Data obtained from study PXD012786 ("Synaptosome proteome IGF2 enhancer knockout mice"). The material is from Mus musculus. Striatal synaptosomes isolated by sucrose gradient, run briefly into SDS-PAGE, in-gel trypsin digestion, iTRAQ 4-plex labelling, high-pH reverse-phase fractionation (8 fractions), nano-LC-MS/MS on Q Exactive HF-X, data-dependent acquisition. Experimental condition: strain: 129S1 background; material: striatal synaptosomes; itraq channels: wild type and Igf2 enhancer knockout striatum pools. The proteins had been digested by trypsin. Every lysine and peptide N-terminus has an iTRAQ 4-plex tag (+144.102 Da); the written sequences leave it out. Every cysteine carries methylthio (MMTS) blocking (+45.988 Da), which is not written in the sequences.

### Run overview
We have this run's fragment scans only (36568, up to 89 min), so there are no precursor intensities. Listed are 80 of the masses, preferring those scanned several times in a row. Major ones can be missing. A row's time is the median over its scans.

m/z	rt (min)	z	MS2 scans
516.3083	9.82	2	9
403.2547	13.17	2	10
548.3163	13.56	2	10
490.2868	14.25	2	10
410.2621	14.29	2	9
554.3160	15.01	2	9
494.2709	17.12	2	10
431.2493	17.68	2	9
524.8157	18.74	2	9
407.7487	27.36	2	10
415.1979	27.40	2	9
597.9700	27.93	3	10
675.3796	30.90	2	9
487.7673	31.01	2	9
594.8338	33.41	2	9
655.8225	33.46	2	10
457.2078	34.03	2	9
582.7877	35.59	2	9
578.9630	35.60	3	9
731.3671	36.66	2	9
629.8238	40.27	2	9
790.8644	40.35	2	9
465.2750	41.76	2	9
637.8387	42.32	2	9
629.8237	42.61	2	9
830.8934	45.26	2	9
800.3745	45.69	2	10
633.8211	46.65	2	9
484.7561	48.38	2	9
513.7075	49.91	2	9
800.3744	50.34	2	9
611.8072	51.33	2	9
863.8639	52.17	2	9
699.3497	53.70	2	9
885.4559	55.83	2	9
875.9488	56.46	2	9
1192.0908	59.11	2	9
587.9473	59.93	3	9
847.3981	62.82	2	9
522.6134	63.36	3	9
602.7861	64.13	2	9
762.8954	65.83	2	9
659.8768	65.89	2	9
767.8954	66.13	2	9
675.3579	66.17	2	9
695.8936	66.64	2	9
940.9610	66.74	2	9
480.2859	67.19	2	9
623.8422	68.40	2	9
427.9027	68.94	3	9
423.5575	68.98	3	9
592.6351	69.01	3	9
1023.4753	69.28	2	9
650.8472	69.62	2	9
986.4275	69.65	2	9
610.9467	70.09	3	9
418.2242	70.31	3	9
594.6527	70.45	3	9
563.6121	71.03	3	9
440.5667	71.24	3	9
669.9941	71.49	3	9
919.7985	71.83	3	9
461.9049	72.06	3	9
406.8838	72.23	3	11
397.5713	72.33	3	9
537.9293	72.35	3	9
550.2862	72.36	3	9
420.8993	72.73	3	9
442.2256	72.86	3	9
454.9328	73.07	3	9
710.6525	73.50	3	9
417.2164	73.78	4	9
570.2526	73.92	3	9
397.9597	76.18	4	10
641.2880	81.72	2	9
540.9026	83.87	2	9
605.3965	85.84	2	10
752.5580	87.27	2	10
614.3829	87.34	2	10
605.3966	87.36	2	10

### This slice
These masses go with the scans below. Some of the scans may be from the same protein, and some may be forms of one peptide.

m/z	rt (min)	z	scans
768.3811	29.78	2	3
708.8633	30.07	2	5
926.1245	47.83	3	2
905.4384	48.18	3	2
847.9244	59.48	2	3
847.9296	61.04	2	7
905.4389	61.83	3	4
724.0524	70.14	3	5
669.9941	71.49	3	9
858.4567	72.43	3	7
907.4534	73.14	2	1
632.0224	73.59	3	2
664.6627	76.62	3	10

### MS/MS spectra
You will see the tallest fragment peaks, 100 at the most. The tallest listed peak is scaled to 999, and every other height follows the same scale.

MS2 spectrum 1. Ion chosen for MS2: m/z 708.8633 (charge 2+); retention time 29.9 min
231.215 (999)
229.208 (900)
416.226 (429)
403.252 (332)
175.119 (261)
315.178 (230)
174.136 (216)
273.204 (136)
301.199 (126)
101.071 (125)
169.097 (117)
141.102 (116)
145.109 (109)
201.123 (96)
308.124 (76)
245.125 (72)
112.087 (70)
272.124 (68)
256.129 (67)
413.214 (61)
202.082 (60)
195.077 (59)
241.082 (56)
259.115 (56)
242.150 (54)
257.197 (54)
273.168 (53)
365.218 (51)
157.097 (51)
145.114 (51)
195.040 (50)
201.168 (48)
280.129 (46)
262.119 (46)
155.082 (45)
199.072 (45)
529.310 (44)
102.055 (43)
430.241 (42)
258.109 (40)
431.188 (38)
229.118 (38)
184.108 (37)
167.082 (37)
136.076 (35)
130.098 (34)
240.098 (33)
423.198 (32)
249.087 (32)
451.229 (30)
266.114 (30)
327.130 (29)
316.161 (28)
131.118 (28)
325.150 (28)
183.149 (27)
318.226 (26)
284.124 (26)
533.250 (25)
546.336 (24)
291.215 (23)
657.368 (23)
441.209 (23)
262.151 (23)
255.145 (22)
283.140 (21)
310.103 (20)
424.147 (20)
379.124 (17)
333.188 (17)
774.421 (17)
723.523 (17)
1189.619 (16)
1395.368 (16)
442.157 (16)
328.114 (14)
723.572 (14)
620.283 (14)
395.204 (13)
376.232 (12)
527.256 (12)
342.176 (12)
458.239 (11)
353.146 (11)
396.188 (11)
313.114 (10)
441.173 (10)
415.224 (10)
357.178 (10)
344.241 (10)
Best match: GVDLQESNPASR
Certainty: high
Alternative assignments: none close
Fragment annotation: 175.12 y1, 262.15 y2, 333.19 y3, 430.24 y4, 316.16 y6^2, 301.20 b2, 416.23 b3, 529.31 b4, 657.37 b5, 245.13 y2-17, 315.18 y3-18, 413.21 y4-17, 527.26 y5-17, 174.14 a1, 273.20 a2, 256.13 internal PAS, 283.14 internal NPA, 357.18 internal DLQ, 101.07 Imm-Q, 102.06 Imm-E, 112.09 Imm-R-17, 145.11 cleaved tag

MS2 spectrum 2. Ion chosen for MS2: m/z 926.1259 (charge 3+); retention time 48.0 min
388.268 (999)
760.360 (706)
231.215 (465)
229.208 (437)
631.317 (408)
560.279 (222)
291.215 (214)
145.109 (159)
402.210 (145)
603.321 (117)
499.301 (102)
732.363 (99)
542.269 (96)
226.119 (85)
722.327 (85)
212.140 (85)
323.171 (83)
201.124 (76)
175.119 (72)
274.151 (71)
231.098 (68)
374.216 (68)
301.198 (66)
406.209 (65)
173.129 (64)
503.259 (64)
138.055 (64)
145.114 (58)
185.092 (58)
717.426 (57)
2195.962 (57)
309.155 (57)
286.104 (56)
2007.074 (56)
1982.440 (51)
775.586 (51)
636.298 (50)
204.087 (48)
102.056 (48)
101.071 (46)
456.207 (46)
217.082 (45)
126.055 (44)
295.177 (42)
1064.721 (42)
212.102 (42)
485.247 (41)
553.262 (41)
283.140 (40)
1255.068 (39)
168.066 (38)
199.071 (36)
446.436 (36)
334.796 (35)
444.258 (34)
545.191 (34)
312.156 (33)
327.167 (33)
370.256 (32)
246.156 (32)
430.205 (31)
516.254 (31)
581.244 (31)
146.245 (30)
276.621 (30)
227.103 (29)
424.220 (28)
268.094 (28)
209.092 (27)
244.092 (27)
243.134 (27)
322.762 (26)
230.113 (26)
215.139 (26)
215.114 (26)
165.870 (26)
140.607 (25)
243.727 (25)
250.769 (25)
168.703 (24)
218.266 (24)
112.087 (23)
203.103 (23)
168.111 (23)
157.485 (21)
Best match: EGATGAEPPQTETTSESLELSEPK
Certainty: fairly high
Alternative assignments: none close
Fragment annotation: 291.22 y1, 388.27 y2, 717.43 y5, 274.15 b1, 402.21 b3, 503.26 b4, 560.28 b5, 631.32 b6, 760.36 b7, 370.26 y2-18, 499.30 y3-18, 485.25 b4-18, 542.27 b5-18, 246.16 a1, 374.22 a3, 603.32 a6, 732.36 a7, 173.13 internal SL-28, 185.09 internal TT-18, 199.07 internal SE-18, 201.12 internal SL, 203.10 internal TT, 209.09 internal EP-18, 212.10 internal QT-18, 215.14 internal LE-28, 217.08 internal SE, 226.12 internal PQ, 227.10 internal EP, 230.11 internal QT, 231.10 internal TE, 243.13 internal LE, 309.16 internal PQT-18, 323.17 internal PPQ, 327.17 internal PQT, 424.22 internal PPQT, 456.21 internal PQTE, 553.26 internal PPQTE, 101.07 Imm-Q, 102.06 Imm-E, 145.11 cleaved tag

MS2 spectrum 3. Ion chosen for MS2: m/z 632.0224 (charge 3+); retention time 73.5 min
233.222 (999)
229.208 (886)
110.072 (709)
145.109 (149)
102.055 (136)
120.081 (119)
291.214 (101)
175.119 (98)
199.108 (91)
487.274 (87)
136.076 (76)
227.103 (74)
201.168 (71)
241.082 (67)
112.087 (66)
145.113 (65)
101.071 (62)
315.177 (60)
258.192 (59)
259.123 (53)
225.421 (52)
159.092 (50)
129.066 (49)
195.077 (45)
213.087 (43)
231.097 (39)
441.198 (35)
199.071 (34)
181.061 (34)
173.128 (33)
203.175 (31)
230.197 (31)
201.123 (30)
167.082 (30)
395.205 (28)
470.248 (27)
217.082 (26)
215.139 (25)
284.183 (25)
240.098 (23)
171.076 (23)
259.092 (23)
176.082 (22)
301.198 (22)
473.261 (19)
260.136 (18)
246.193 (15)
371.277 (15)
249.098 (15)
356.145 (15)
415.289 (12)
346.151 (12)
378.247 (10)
Best match: LIQEQHPEEELIK
Certainty: fairly high
Alternative assignments: none close
Fragment annotation: 291.21 y1, 258.19 b1, 371.28 b2, 487.27 b7-17^2, 230.20 a1, 356.15 internal PEE, 101.07 Imm-Q, 102.06 Imm-E, 110.07 Imm-H, 145.11 cleaved tag

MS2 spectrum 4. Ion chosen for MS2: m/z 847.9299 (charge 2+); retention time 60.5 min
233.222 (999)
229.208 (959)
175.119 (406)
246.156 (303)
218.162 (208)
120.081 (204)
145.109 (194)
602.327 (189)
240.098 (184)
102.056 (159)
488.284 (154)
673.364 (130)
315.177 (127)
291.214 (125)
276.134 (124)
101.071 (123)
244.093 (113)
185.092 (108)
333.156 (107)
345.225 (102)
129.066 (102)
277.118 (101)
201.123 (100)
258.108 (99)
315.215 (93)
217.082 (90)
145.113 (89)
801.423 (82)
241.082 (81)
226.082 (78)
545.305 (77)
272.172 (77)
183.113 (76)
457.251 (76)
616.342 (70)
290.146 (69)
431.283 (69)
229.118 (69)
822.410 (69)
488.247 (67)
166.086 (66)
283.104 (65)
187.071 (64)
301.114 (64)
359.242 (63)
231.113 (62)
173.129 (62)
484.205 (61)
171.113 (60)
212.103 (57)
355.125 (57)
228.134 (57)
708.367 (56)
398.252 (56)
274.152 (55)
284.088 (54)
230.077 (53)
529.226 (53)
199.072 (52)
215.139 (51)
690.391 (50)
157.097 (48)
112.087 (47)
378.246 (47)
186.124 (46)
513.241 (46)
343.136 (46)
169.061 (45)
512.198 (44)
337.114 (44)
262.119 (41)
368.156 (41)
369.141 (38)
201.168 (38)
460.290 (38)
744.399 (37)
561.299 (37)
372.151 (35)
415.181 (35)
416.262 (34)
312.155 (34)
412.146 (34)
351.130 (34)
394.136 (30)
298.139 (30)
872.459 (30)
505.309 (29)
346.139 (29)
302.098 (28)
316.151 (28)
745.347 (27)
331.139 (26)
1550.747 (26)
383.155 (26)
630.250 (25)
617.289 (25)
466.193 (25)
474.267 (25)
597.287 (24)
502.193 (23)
Best match: TLEQQENFSEVAR
Certainty: high
Alternative assignments: none close
Fragment annotation: 175.12 y1, 345.23 y3, 474.27 y4, 561.30 y5, 708.37 y6, 822.41 y7, 246.16 b1, 359.24 b2, 488.28 b3, 616.34 b4, 744.40 b5, 218.16 a1, 460.29 a3, 101.07 Imm-Q, 102.06 Imm-E, 112.09 Imm-R-17, 120.08 Imm-F, 145.11 cleaved tag
Probable co-eluting peptide: AVTEGAQAVEEPSIC/2 at m/z 847.40, with 315.22 b2, 416.26 b3, 545.31 b4, 602.33 b5, 673.36 b6, 801.42 b7, 872.46 b8

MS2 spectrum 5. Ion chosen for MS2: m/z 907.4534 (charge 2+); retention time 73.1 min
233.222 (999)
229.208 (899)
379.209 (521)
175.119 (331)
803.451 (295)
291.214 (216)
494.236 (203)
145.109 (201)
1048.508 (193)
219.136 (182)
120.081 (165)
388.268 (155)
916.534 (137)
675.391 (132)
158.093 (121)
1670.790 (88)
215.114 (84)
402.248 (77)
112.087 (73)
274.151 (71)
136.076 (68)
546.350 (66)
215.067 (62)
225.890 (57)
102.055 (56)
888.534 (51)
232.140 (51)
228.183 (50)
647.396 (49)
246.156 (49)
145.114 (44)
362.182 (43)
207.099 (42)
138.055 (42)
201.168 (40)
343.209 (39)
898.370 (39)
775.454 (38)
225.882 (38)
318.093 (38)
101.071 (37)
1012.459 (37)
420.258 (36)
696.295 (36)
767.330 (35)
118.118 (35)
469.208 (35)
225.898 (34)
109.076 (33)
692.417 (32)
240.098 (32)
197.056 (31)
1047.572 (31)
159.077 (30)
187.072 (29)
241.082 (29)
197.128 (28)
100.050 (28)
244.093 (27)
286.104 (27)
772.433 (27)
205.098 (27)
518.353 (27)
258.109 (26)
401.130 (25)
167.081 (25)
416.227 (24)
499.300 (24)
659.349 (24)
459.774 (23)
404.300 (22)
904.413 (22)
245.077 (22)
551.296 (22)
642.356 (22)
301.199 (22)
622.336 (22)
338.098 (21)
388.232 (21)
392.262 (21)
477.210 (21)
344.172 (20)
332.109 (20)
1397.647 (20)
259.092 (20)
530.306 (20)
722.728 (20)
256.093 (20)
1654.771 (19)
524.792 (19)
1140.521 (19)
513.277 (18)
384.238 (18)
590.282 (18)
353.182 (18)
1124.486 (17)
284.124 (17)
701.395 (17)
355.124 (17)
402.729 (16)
Best match: EKEQLMASDDFGR
Certainty: high
Alternative assignments: none close
Fragment annotation: 175.12 y1, 232.14 y2, 379.21 y3, 494.24 y4, 696.30 y6, 767.33 y7, 898.37 y8, 274.15 b1, 546.35 b2, 675.39 b3, 803.45 b4, 916.53 b5, 1047.57 b6, 158.09 y1-17, 215.11 y2-17, 362.18 y3-17, 477.21 y4-17, 551.30 b7-17^2, 246.16 a1, 518.35 a2, 647.40 a3, 775.45 a4, 888.53 a5, 318.09 internal SDD, 530.31 internal KEQ, 101.07 Imm-Q, 102.06 Imm-E, 112.09 Imm-R-17, 120.08 Imm-F, 145.11 cleaved tag

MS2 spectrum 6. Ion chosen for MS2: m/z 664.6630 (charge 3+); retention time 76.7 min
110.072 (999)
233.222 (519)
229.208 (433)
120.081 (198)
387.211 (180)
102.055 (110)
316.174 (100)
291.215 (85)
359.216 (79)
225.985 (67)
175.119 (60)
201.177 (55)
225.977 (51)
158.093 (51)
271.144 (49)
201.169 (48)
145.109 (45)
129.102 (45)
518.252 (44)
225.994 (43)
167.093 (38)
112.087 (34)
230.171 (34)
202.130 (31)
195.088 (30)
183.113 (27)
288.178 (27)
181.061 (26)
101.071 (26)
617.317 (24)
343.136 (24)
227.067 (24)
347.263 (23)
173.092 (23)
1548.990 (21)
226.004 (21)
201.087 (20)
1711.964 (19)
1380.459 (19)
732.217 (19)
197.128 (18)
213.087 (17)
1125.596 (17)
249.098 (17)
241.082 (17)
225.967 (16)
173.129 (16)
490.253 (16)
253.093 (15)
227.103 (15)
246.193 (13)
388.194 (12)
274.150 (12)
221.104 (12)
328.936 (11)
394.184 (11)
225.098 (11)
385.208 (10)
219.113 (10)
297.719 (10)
Best match: GNAMVEEGHFAAEDVK
Certainty: fairly high
Alternative assignments: none close
Fragment annotation: 291.22 y1, 202.13 b1, 316.17 b2, 387.21 b3, 518.25 b4, 617.32 b5, 288.18 a2, 359.22 a3, 490.25 a4, 167.09 internal GH-28, 173.09 internal AE-28, 195.09 internal GH, 201.09 internal AE, 219.11 internal FA, 102.06 Imm-E, 110.07 Imm-H, 120.08 Imm-F, 145.11 cleaved tag

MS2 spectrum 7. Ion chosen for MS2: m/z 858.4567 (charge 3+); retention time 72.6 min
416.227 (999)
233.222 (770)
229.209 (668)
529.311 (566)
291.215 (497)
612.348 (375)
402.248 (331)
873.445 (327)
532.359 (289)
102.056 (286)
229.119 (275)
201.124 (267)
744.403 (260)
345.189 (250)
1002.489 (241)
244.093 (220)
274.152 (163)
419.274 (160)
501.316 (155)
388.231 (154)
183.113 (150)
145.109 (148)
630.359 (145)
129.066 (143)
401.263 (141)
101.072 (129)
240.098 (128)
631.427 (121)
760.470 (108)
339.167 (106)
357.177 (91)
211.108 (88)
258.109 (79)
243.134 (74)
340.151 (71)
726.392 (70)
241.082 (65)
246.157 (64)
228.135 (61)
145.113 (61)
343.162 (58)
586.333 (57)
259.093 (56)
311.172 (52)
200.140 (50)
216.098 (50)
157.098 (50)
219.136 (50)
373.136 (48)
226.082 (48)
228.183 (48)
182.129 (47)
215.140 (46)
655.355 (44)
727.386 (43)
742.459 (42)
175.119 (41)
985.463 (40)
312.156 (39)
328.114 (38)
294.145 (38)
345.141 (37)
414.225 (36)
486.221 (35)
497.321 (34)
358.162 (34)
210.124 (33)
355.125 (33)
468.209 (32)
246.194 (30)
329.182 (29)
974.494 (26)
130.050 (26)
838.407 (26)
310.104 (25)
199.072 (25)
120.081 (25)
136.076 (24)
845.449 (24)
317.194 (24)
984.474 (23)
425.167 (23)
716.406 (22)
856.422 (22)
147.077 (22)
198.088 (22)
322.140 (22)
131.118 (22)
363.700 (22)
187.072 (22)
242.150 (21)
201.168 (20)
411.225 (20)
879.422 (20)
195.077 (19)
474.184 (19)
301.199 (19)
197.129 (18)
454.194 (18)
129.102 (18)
Best match: EAALTNEEVGADLEQVEVLQK
Certainty: high
Alternative assignments: none close
Fragment annotation: 291.22 y1, 419.27 y2, 532.36 y3, 631.43 y4, 760.47 y5, 274.15 b1, 345.19 b2, 416.23 b3, 529.31 b4, 630.36 b5, 744.40 b6, 873.45 b7, 1002.49 b8, 401.26 y2-18, 402.25 y2-17, 742.46 y5-18, 612.35 b5-18, 726.39 b6-18, 856.42 b7-17, 984.47 b8-18, 985.46 b8-17, 246.16 a1, 317.19 a2, 388.23 a3, 501.32 a4, 716.41 a6, 845.45 a7, 974.49 a8, 129.07 internal GA, 129.10 internal VG-28, 157.10 internal VG, 187.07 internal AD, 197.13 internal LT-18, 198.09 internal TN-18, 200.14 internal QV-28, 201.12 internal EV-28, 211.11 internal EV-18, 215.14 internal LT, 216.10 internal TN, 226.08 internal NE-18, 228.14 internal QV, 229.12 internal EV, 240.10 internal EQ-18, 241.08 internal EE-18, 242.15 internal LQ, 243.13 internal LE, 244.09 internal NE, 258.11 internal EQ, 259.09 internal EE, 311.17 internal LTN-18, 329.18 internal LTN, 339.17 internal EQV-18, 340.15 internal EEV-18, 343.16 internal VGAD, 345.14 internal TNE, 355.13 internal NEE-18, 357.18 internal EQV, 358.16 internal EEV, 373.14 internal NEE, 474.18 internal TNEE, 486.22 internal DLEQ, 101.07 Imm-Q, 102.06 Imm-E, 145.11 cleaved tag

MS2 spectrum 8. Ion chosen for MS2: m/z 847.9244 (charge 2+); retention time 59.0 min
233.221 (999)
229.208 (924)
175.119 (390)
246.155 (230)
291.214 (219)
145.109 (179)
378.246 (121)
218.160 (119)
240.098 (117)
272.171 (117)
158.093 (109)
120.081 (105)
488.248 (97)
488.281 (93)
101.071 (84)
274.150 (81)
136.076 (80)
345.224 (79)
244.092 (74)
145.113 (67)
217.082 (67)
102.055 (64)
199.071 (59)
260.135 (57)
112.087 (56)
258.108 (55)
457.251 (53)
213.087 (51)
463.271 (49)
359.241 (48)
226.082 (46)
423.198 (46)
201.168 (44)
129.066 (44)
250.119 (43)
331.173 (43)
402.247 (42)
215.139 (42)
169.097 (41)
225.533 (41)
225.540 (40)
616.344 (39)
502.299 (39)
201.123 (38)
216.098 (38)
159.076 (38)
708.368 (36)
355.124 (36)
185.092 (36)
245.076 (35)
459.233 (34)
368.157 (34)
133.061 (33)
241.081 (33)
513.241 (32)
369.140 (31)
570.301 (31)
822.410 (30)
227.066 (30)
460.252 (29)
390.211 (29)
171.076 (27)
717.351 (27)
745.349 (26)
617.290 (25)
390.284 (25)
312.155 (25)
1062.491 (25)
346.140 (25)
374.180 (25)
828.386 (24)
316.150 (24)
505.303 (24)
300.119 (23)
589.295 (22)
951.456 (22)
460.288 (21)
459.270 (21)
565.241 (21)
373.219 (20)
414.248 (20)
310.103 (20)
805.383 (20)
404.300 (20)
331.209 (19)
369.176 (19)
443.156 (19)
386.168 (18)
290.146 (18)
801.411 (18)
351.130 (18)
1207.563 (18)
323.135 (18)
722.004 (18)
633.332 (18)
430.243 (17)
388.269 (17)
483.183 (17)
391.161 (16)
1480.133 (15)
Same precursor as scan 4. The peaks in common include that scan's b1, b2, b3, b4, y1, y3, y6 and y7.
Best match: TLEQQENFSEVAR
Certainty: high
Alternative assignments: none close
Fragment annotation: 175.12 y1, 345.22 y3, 708.37 y6, 822.41 y7, 951.46 y8, 1207.56 y10, 246.16 b1, 359.24 b2, 488.28 b3, 616.34 b4, 158.09 y1-17, 805.38 y7-17, 1062.49 y9-17, 218.16 a1, 460.29 a3, 316.15 internal SEV, 368.16 internal EQQ-18, 386.17 internal EQQ, 391.16 internal ENF, 101.07 Imm-Q, 102.06 Imm-E, 112.09 Imm-R-17, 120.08 Imm-F, 145.11 cleaved tag

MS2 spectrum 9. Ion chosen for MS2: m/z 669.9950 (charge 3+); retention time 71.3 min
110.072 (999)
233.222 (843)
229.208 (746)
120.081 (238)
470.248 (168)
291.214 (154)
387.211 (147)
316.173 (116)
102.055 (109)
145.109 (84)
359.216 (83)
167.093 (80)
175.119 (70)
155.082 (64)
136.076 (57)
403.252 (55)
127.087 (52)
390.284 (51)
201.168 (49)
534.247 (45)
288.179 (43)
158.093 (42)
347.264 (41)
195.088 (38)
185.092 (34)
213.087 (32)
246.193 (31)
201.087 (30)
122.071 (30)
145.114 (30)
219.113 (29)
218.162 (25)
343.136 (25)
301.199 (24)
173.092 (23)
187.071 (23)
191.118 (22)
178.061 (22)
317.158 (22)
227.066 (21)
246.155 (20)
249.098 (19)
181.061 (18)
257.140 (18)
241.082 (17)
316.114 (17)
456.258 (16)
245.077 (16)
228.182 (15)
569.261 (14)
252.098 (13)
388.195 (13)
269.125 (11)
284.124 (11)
Against scan 6, this peptide measures about 16.00 Da heavier. Shared peaks include scan 6's b2, b3 and y1. Moved by the same mass: scan 6's b4 to 534.25.
Best match: GNAM(ox)VEEGHFAAEDVK
Certainty: fairly high
Alternative assignments: none close
Fragment annotation: 291.21 y1, 390.28 y2, 316.17 b2, 387.21 b3, 534.25 b4, 470.25 b4-64, 288.18 a2, 359.22 a3, 316.11 internal EEG, 102.06 Imm-E, 110.07 Imm-H, 120.08 Imm-F, 145.11 cleaved tag

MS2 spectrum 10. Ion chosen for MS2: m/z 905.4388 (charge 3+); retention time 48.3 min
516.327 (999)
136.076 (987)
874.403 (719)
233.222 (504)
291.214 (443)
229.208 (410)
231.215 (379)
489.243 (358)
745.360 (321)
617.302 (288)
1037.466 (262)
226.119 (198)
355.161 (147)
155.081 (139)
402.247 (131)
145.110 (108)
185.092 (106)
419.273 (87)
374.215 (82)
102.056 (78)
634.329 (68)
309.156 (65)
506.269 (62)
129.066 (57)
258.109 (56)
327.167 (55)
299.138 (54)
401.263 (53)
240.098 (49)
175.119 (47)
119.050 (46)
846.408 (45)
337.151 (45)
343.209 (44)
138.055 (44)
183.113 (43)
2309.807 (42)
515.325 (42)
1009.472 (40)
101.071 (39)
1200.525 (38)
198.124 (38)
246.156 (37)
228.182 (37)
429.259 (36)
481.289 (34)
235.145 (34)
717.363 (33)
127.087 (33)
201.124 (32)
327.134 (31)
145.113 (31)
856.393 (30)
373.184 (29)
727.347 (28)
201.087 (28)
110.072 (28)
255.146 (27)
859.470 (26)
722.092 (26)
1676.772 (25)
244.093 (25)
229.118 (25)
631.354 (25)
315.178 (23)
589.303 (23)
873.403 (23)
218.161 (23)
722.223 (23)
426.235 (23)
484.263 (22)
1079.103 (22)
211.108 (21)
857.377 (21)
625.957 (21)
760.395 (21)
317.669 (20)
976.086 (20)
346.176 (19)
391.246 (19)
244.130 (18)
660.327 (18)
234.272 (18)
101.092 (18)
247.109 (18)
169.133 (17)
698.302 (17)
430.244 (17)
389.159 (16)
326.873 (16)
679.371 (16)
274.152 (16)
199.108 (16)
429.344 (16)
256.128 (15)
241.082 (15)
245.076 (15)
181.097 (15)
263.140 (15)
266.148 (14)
Best match: TQDQQEYYVTTPGAEVEDPQK
Certainty: high
Alternative assignments: none close
Fragment annotation: 291.21 y1, 419.27 y2, 516.33 y3, 631.35 y4, 760.40 y5, 859.47 y6, 246.16 b1, 374.22 b2, 489.24 b3, 617.30 b4, 745.36 b5, 874.40 b6, 1037.47 b7, 1200.53 b8, 401.26 y2-18, 402.25 y2-17, 727.35 b5-18, 856.39 b6-18, 857.38 b6-17, 218.16 a1, 589.30 a4, 717.36 a5, 846.41 a6, 1009.47 a7, 127.09 internal PG-28, 129.07 internal GA, 155.08 internal PG, 181.10 internal TP-18, 183.11 internal VT-18, 198.12 internal PQ-28, 199.11 internal TP, 201.09 internal AE, 201.12 internal VT, 211.11 internal EV-18, 226.12 internal PQ, 229.12 internal EV, 235.15 internal YV-28, 240.10 internal QE-18, 244.09 internal QD, 245.08 internal ED, 256.13 internal TPG, 258.11 internal QE, 263.14 internal YV, 299.14 internal YY-28, 327.13 internal YY, 327.17 internal TPGA, 355.16 internal PGAE, 101.07 Imm-Q, 102.06 Imm-E, 136.08 Imm-Y, 145.11 cleaved tag

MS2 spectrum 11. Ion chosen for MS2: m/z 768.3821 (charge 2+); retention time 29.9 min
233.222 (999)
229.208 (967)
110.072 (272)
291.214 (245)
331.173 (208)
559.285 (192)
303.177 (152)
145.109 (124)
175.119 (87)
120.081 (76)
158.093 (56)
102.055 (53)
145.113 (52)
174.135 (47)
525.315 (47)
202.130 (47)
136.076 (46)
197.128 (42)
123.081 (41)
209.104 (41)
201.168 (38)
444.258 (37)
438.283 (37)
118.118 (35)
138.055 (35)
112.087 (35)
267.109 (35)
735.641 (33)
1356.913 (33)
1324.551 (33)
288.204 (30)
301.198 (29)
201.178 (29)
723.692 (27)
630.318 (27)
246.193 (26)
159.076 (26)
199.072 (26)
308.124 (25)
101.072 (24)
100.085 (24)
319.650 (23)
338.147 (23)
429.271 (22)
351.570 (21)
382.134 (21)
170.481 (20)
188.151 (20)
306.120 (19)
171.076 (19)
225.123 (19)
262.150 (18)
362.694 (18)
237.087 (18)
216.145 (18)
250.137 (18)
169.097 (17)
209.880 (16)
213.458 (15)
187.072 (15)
Best match: GEIDAHEDSFK
Certainty: high
Alternative assignments: none close
Fragment annotation: 291.21 y1, 438.28 y2, 525.32 y3, 202.13 b1, 331.17 b2, 444.26 b3, 559.29 b4, 630.32 b5, 174.14 a1, 303.18 a2, 338.15 internal AHE, 382.13 internal HED, 102.06 Imm-E, 110.07 Imm-H, 120.08 Imm-F, 145.11 cleaved tag

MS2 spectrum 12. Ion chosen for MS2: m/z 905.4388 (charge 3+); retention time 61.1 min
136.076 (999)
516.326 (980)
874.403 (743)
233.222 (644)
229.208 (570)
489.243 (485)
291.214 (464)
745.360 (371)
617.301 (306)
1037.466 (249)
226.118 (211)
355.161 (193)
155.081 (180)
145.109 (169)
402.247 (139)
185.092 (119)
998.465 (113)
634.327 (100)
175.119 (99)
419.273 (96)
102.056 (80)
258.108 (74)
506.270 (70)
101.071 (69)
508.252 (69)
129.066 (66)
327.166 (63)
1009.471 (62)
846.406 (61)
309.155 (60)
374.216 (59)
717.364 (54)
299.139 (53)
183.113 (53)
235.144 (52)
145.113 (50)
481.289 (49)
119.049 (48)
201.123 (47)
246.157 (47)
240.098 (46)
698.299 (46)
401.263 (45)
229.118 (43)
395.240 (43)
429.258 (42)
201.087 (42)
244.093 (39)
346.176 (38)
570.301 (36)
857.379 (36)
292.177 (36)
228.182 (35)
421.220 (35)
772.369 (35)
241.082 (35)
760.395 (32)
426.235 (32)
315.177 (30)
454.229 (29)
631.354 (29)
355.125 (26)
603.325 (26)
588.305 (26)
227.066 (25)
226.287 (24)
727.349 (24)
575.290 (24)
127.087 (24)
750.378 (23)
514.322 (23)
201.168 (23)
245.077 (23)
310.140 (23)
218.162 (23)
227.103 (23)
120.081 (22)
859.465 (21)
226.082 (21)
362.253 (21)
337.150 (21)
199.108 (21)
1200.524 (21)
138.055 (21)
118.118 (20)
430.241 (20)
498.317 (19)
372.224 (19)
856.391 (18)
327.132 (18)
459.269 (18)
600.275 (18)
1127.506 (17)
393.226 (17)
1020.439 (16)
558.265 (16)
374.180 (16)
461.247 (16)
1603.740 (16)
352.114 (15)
Same precursor as scan 10, but 13 min later. Shared peaks include scan 10's b7, b8, y1, y2, y3, y4, y5 and y6.
Best match: TQDQQEYYVTTPGAEVEDPQK
Certainty: high
Alternative assignments: none close
Fragment annotation: 291.21 y1, 419.27 y2, 516.33 y3, 631.35 y4, 760.40 y5, 859.47 y6, 246.16 b1, 374.22 b2, 489.24 b3, 617.30 b4, 745.36 b5, 874.40 b6, 1037.47 b7, 1200.52 b8, 401.26 y2-18, 402.25 y2-17, 498.32 y3-18, 600.28 b4-17, 727.35 b5-18, 856.39 b6-18, 857.38 b6-17, 1020.44 b7-17, 218.16 a1, 461.25 a3, 717.36 a5, 846.41 a6, 1009.47 a7, 127.09 internal PG-28, 129.07 internal GA, 155.08 internal PG, 183.11 internal VT-18, 199.11 internal TP, 201.09 internal AE, 201.12 internal VT, 226.12 internal PQ, 227.07 internal ED-18, 229.12 internal EV, 240.10 internal QE-18, 244.09 internal QD, 245.08 internal ED, 258.11 internal QE, 299.14 internal YY-28, 327.13 internal YY, 327.17 internal TPGA, 355.16 internal PGAE, 454.23 internal PGAEV, 101.07 Imm-Q, 102.06 Imm-E, 136.08 Imm-Y, 145.11 cleaved tag

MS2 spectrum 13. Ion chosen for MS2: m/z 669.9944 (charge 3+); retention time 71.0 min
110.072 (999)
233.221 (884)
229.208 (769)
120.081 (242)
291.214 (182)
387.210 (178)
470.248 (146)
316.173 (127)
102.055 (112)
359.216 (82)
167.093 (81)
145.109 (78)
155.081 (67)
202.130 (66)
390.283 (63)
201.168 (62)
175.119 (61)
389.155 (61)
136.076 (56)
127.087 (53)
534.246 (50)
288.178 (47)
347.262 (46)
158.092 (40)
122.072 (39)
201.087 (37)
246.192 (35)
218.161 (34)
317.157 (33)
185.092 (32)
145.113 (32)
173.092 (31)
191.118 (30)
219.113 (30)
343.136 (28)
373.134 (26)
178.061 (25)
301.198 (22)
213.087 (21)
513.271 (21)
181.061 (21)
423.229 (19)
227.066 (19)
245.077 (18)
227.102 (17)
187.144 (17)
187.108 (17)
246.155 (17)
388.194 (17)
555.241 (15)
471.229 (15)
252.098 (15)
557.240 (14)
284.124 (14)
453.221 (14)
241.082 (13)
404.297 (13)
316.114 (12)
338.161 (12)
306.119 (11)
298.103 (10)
Same precursor as scan 9 and at about the same time. Shared peaks include scan 9's b2, b3, b4, y1 and y2.
Best match: GNAM(ox)VEEGHFAAEDVK
Certainty: fairly high
Alternative assignments: none close
Fragment annotation: 291.21 y1, 390.28 y2, 202.13 b1, 316.17 b2, 387.21 b3, 534.25 b4, 470.25 b4-64, 288.18 a2, 359.22 a3, 298.10 internal EEG-18, 316.11 internal EEG, 102.06 Imm-E, 110.07 Imm-H, 120.08 Imm-F, 145.11 cleaved tag

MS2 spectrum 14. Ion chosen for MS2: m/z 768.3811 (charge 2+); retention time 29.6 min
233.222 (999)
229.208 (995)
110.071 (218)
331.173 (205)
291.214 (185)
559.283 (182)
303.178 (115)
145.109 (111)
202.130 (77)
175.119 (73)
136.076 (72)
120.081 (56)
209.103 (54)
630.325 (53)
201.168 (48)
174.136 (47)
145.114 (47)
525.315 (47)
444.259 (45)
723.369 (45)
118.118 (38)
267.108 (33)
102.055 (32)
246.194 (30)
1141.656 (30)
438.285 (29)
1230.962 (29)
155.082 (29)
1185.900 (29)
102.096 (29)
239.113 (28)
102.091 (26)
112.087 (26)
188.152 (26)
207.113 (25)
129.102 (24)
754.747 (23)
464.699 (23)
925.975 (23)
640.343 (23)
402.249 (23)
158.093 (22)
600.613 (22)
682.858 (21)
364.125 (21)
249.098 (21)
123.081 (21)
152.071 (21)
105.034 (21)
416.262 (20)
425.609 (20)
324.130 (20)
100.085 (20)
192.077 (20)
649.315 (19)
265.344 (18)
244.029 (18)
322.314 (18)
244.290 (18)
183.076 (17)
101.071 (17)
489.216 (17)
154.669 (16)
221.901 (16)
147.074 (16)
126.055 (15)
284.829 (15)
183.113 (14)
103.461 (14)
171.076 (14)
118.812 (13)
The same precursor as scan 11 and at about the same time. The peaks in common include scan 11's b1, b2, b3, b4, b5, y1, y2 and y3.
Best match: GEIDAHEDSFK
Certainty: high
Alternative assignments: none close
Fragment annotation: 291.21 y1, 438.29 y2, 525.32 y3, 640.34 y4, 202.13 b1, 331.17 b2, 444.26 b3, 559.28 b4, 630.33 b5, 174.14 a1, 303.18 a2, 416.26 a3, 324.13 internal DAH, 102.06 Imm-E, 110.07 Imm-H, 120.08 Imm-F, 145.11 cleaved tag

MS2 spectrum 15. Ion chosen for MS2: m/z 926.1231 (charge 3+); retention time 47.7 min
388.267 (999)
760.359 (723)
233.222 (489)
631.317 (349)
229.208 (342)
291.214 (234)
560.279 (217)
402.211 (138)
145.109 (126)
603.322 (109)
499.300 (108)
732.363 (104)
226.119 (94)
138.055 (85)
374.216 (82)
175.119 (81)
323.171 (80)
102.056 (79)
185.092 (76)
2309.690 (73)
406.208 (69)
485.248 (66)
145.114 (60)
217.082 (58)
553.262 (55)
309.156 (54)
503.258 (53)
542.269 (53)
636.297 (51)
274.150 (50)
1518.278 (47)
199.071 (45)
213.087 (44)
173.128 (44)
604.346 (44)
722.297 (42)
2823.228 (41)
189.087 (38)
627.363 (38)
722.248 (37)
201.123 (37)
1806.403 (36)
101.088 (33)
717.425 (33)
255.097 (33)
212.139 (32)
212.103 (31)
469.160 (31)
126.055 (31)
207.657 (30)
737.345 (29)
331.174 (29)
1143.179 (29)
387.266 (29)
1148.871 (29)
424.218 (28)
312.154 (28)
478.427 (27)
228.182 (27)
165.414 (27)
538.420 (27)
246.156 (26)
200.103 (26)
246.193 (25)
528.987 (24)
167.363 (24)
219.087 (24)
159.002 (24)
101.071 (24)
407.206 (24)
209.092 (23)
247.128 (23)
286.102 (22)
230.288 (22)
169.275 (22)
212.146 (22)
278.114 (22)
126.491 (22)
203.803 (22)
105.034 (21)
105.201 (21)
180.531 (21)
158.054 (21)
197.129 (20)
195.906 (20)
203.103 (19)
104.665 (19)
Same precursor as scan 2 and at about the same time. Recurring here: scan 2's b3, b4, b5, b6, b7, y1, y2 and y5.
Best match: EGATGAEPPQTETTSESLELSEPK
Certainty: fairly high
Alternative assignments: none close
Fragment annotation: 291.21 y1, 388.27 y2, 604.35 y4, 717.43 y5, 274.15 b1, 331.17 b2, 402.21 b3, 503.26 b4, 560.28 b5, 631.32 b6, 760.36 b7, 499.30 y3-18, 485.25 b4-18, 542.27 b5-18, 246.16 a1, 374.22 a3, 603.32 a6, 732.36 a7, 173.13 internal SL-28, 185.09 internal TT-18, 189.09 internal TS, 199.07 internal SE-18, 201.12 internal SL, 203.10 internal TT, 217.08 internal SE, 226.12 internal PQ, 323.17 internal PPQ, 424.22 internal PPQT, 553.26 internal PPQTE, 101.07 Imm-Q, 102.06 Imm-E, 145.11 cleaved tag

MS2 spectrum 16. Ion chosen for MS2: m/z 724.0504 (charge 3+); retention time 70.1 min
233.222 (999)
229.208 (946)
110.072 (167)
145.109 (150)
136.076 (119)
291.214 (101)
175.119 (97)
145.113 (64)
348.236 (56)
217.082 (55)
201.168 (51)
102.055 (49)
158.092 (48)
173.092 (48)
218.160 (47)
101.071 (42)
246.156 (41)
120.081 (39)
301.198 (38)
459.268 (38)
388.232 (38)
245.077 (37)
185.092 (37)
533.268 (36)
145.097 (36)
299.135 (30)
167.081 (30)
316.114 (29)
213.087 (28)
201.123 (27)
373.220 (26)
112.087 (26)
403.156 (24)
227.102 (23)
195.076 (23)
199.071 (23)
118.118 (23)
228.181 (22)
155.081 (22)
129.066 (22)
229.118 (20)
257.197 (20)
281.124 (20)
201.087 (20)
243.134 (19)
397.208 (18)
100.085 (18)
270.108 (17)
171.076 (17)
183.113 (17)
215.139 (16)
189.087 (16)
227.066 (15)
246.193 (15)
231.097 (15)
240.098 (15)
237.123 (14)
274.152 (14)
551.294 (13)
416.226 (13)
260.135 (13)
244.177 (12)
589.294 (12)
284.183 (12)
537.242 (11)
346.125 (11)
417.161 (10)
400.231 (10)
Best match: TATDEAYKDPSNLQGK
Certainty: fairly high
Alternative assignments: none close
Fragment annotation: 291.21 y1, 348.24 y2, 246.16 b1, 533.27 b4, 459.27 y3-17, 400.23 b3-18, 218.16 a1, 101.07 Imm-Q, 102.06 Imm-E, 136.08 Imm-Y, 145.11 cleaved tag

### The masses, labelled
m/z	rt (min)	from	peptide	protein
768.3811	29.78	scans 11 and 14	GEIDAHEDSFK	Sptan1
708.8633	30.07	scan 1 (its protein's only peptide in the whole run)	GVDLQESNPASR	Rab5c (rests on one peptide)
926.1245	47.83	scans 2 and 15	EGATGAEPPQTETTSESLELSEPK	Ank2
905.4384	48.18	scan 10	TQDQQEYYVTTPGAEVEDPQK	Ank2
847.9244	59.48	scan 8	TLEQQENFSEVAR	Ank2
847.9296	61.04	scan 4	TLEQQENFSEVAR	Ank2
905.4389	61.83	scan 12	TQDQQEYYVTTPGAEVEDPQK	Ank2
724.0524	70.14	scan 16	TATDEAYKDPSNLQGK	Sptan1
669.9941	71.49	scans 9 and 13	GNAM(ox)VEEGHFAAEDVK	Sptan1
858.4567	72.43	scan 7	EAALTNEEVGADLEQVEVLQK	Sptan1
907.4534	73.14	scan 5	EKEQLMASDDFGR	Sptan1
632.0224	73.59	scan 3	LIQEQHPEEELIK	Sptan1
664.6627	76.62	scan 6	GNAMVEEGHFAAEDVK	Sptan1

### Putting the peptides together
- Scans 2, 4, 8, 10, 12 and 15: 3 peptides of Ankyrin-2 (Ank2, Q8C8R3). These scans cover residues 1324-1336, 3106-3129 and 3708-3728 of its 3898 residues.
- Scans 3, 5, 6, 7, 9, 11, 13, 14 and 16: 6 peptides of Spectrin alpha chain, non-erythrocytic 1 (Sptan1, P16546). These scans cover residues 215-227, 273-285, 408-418, 595-610, 847-862 and 1111-1131 of its 2472 residues.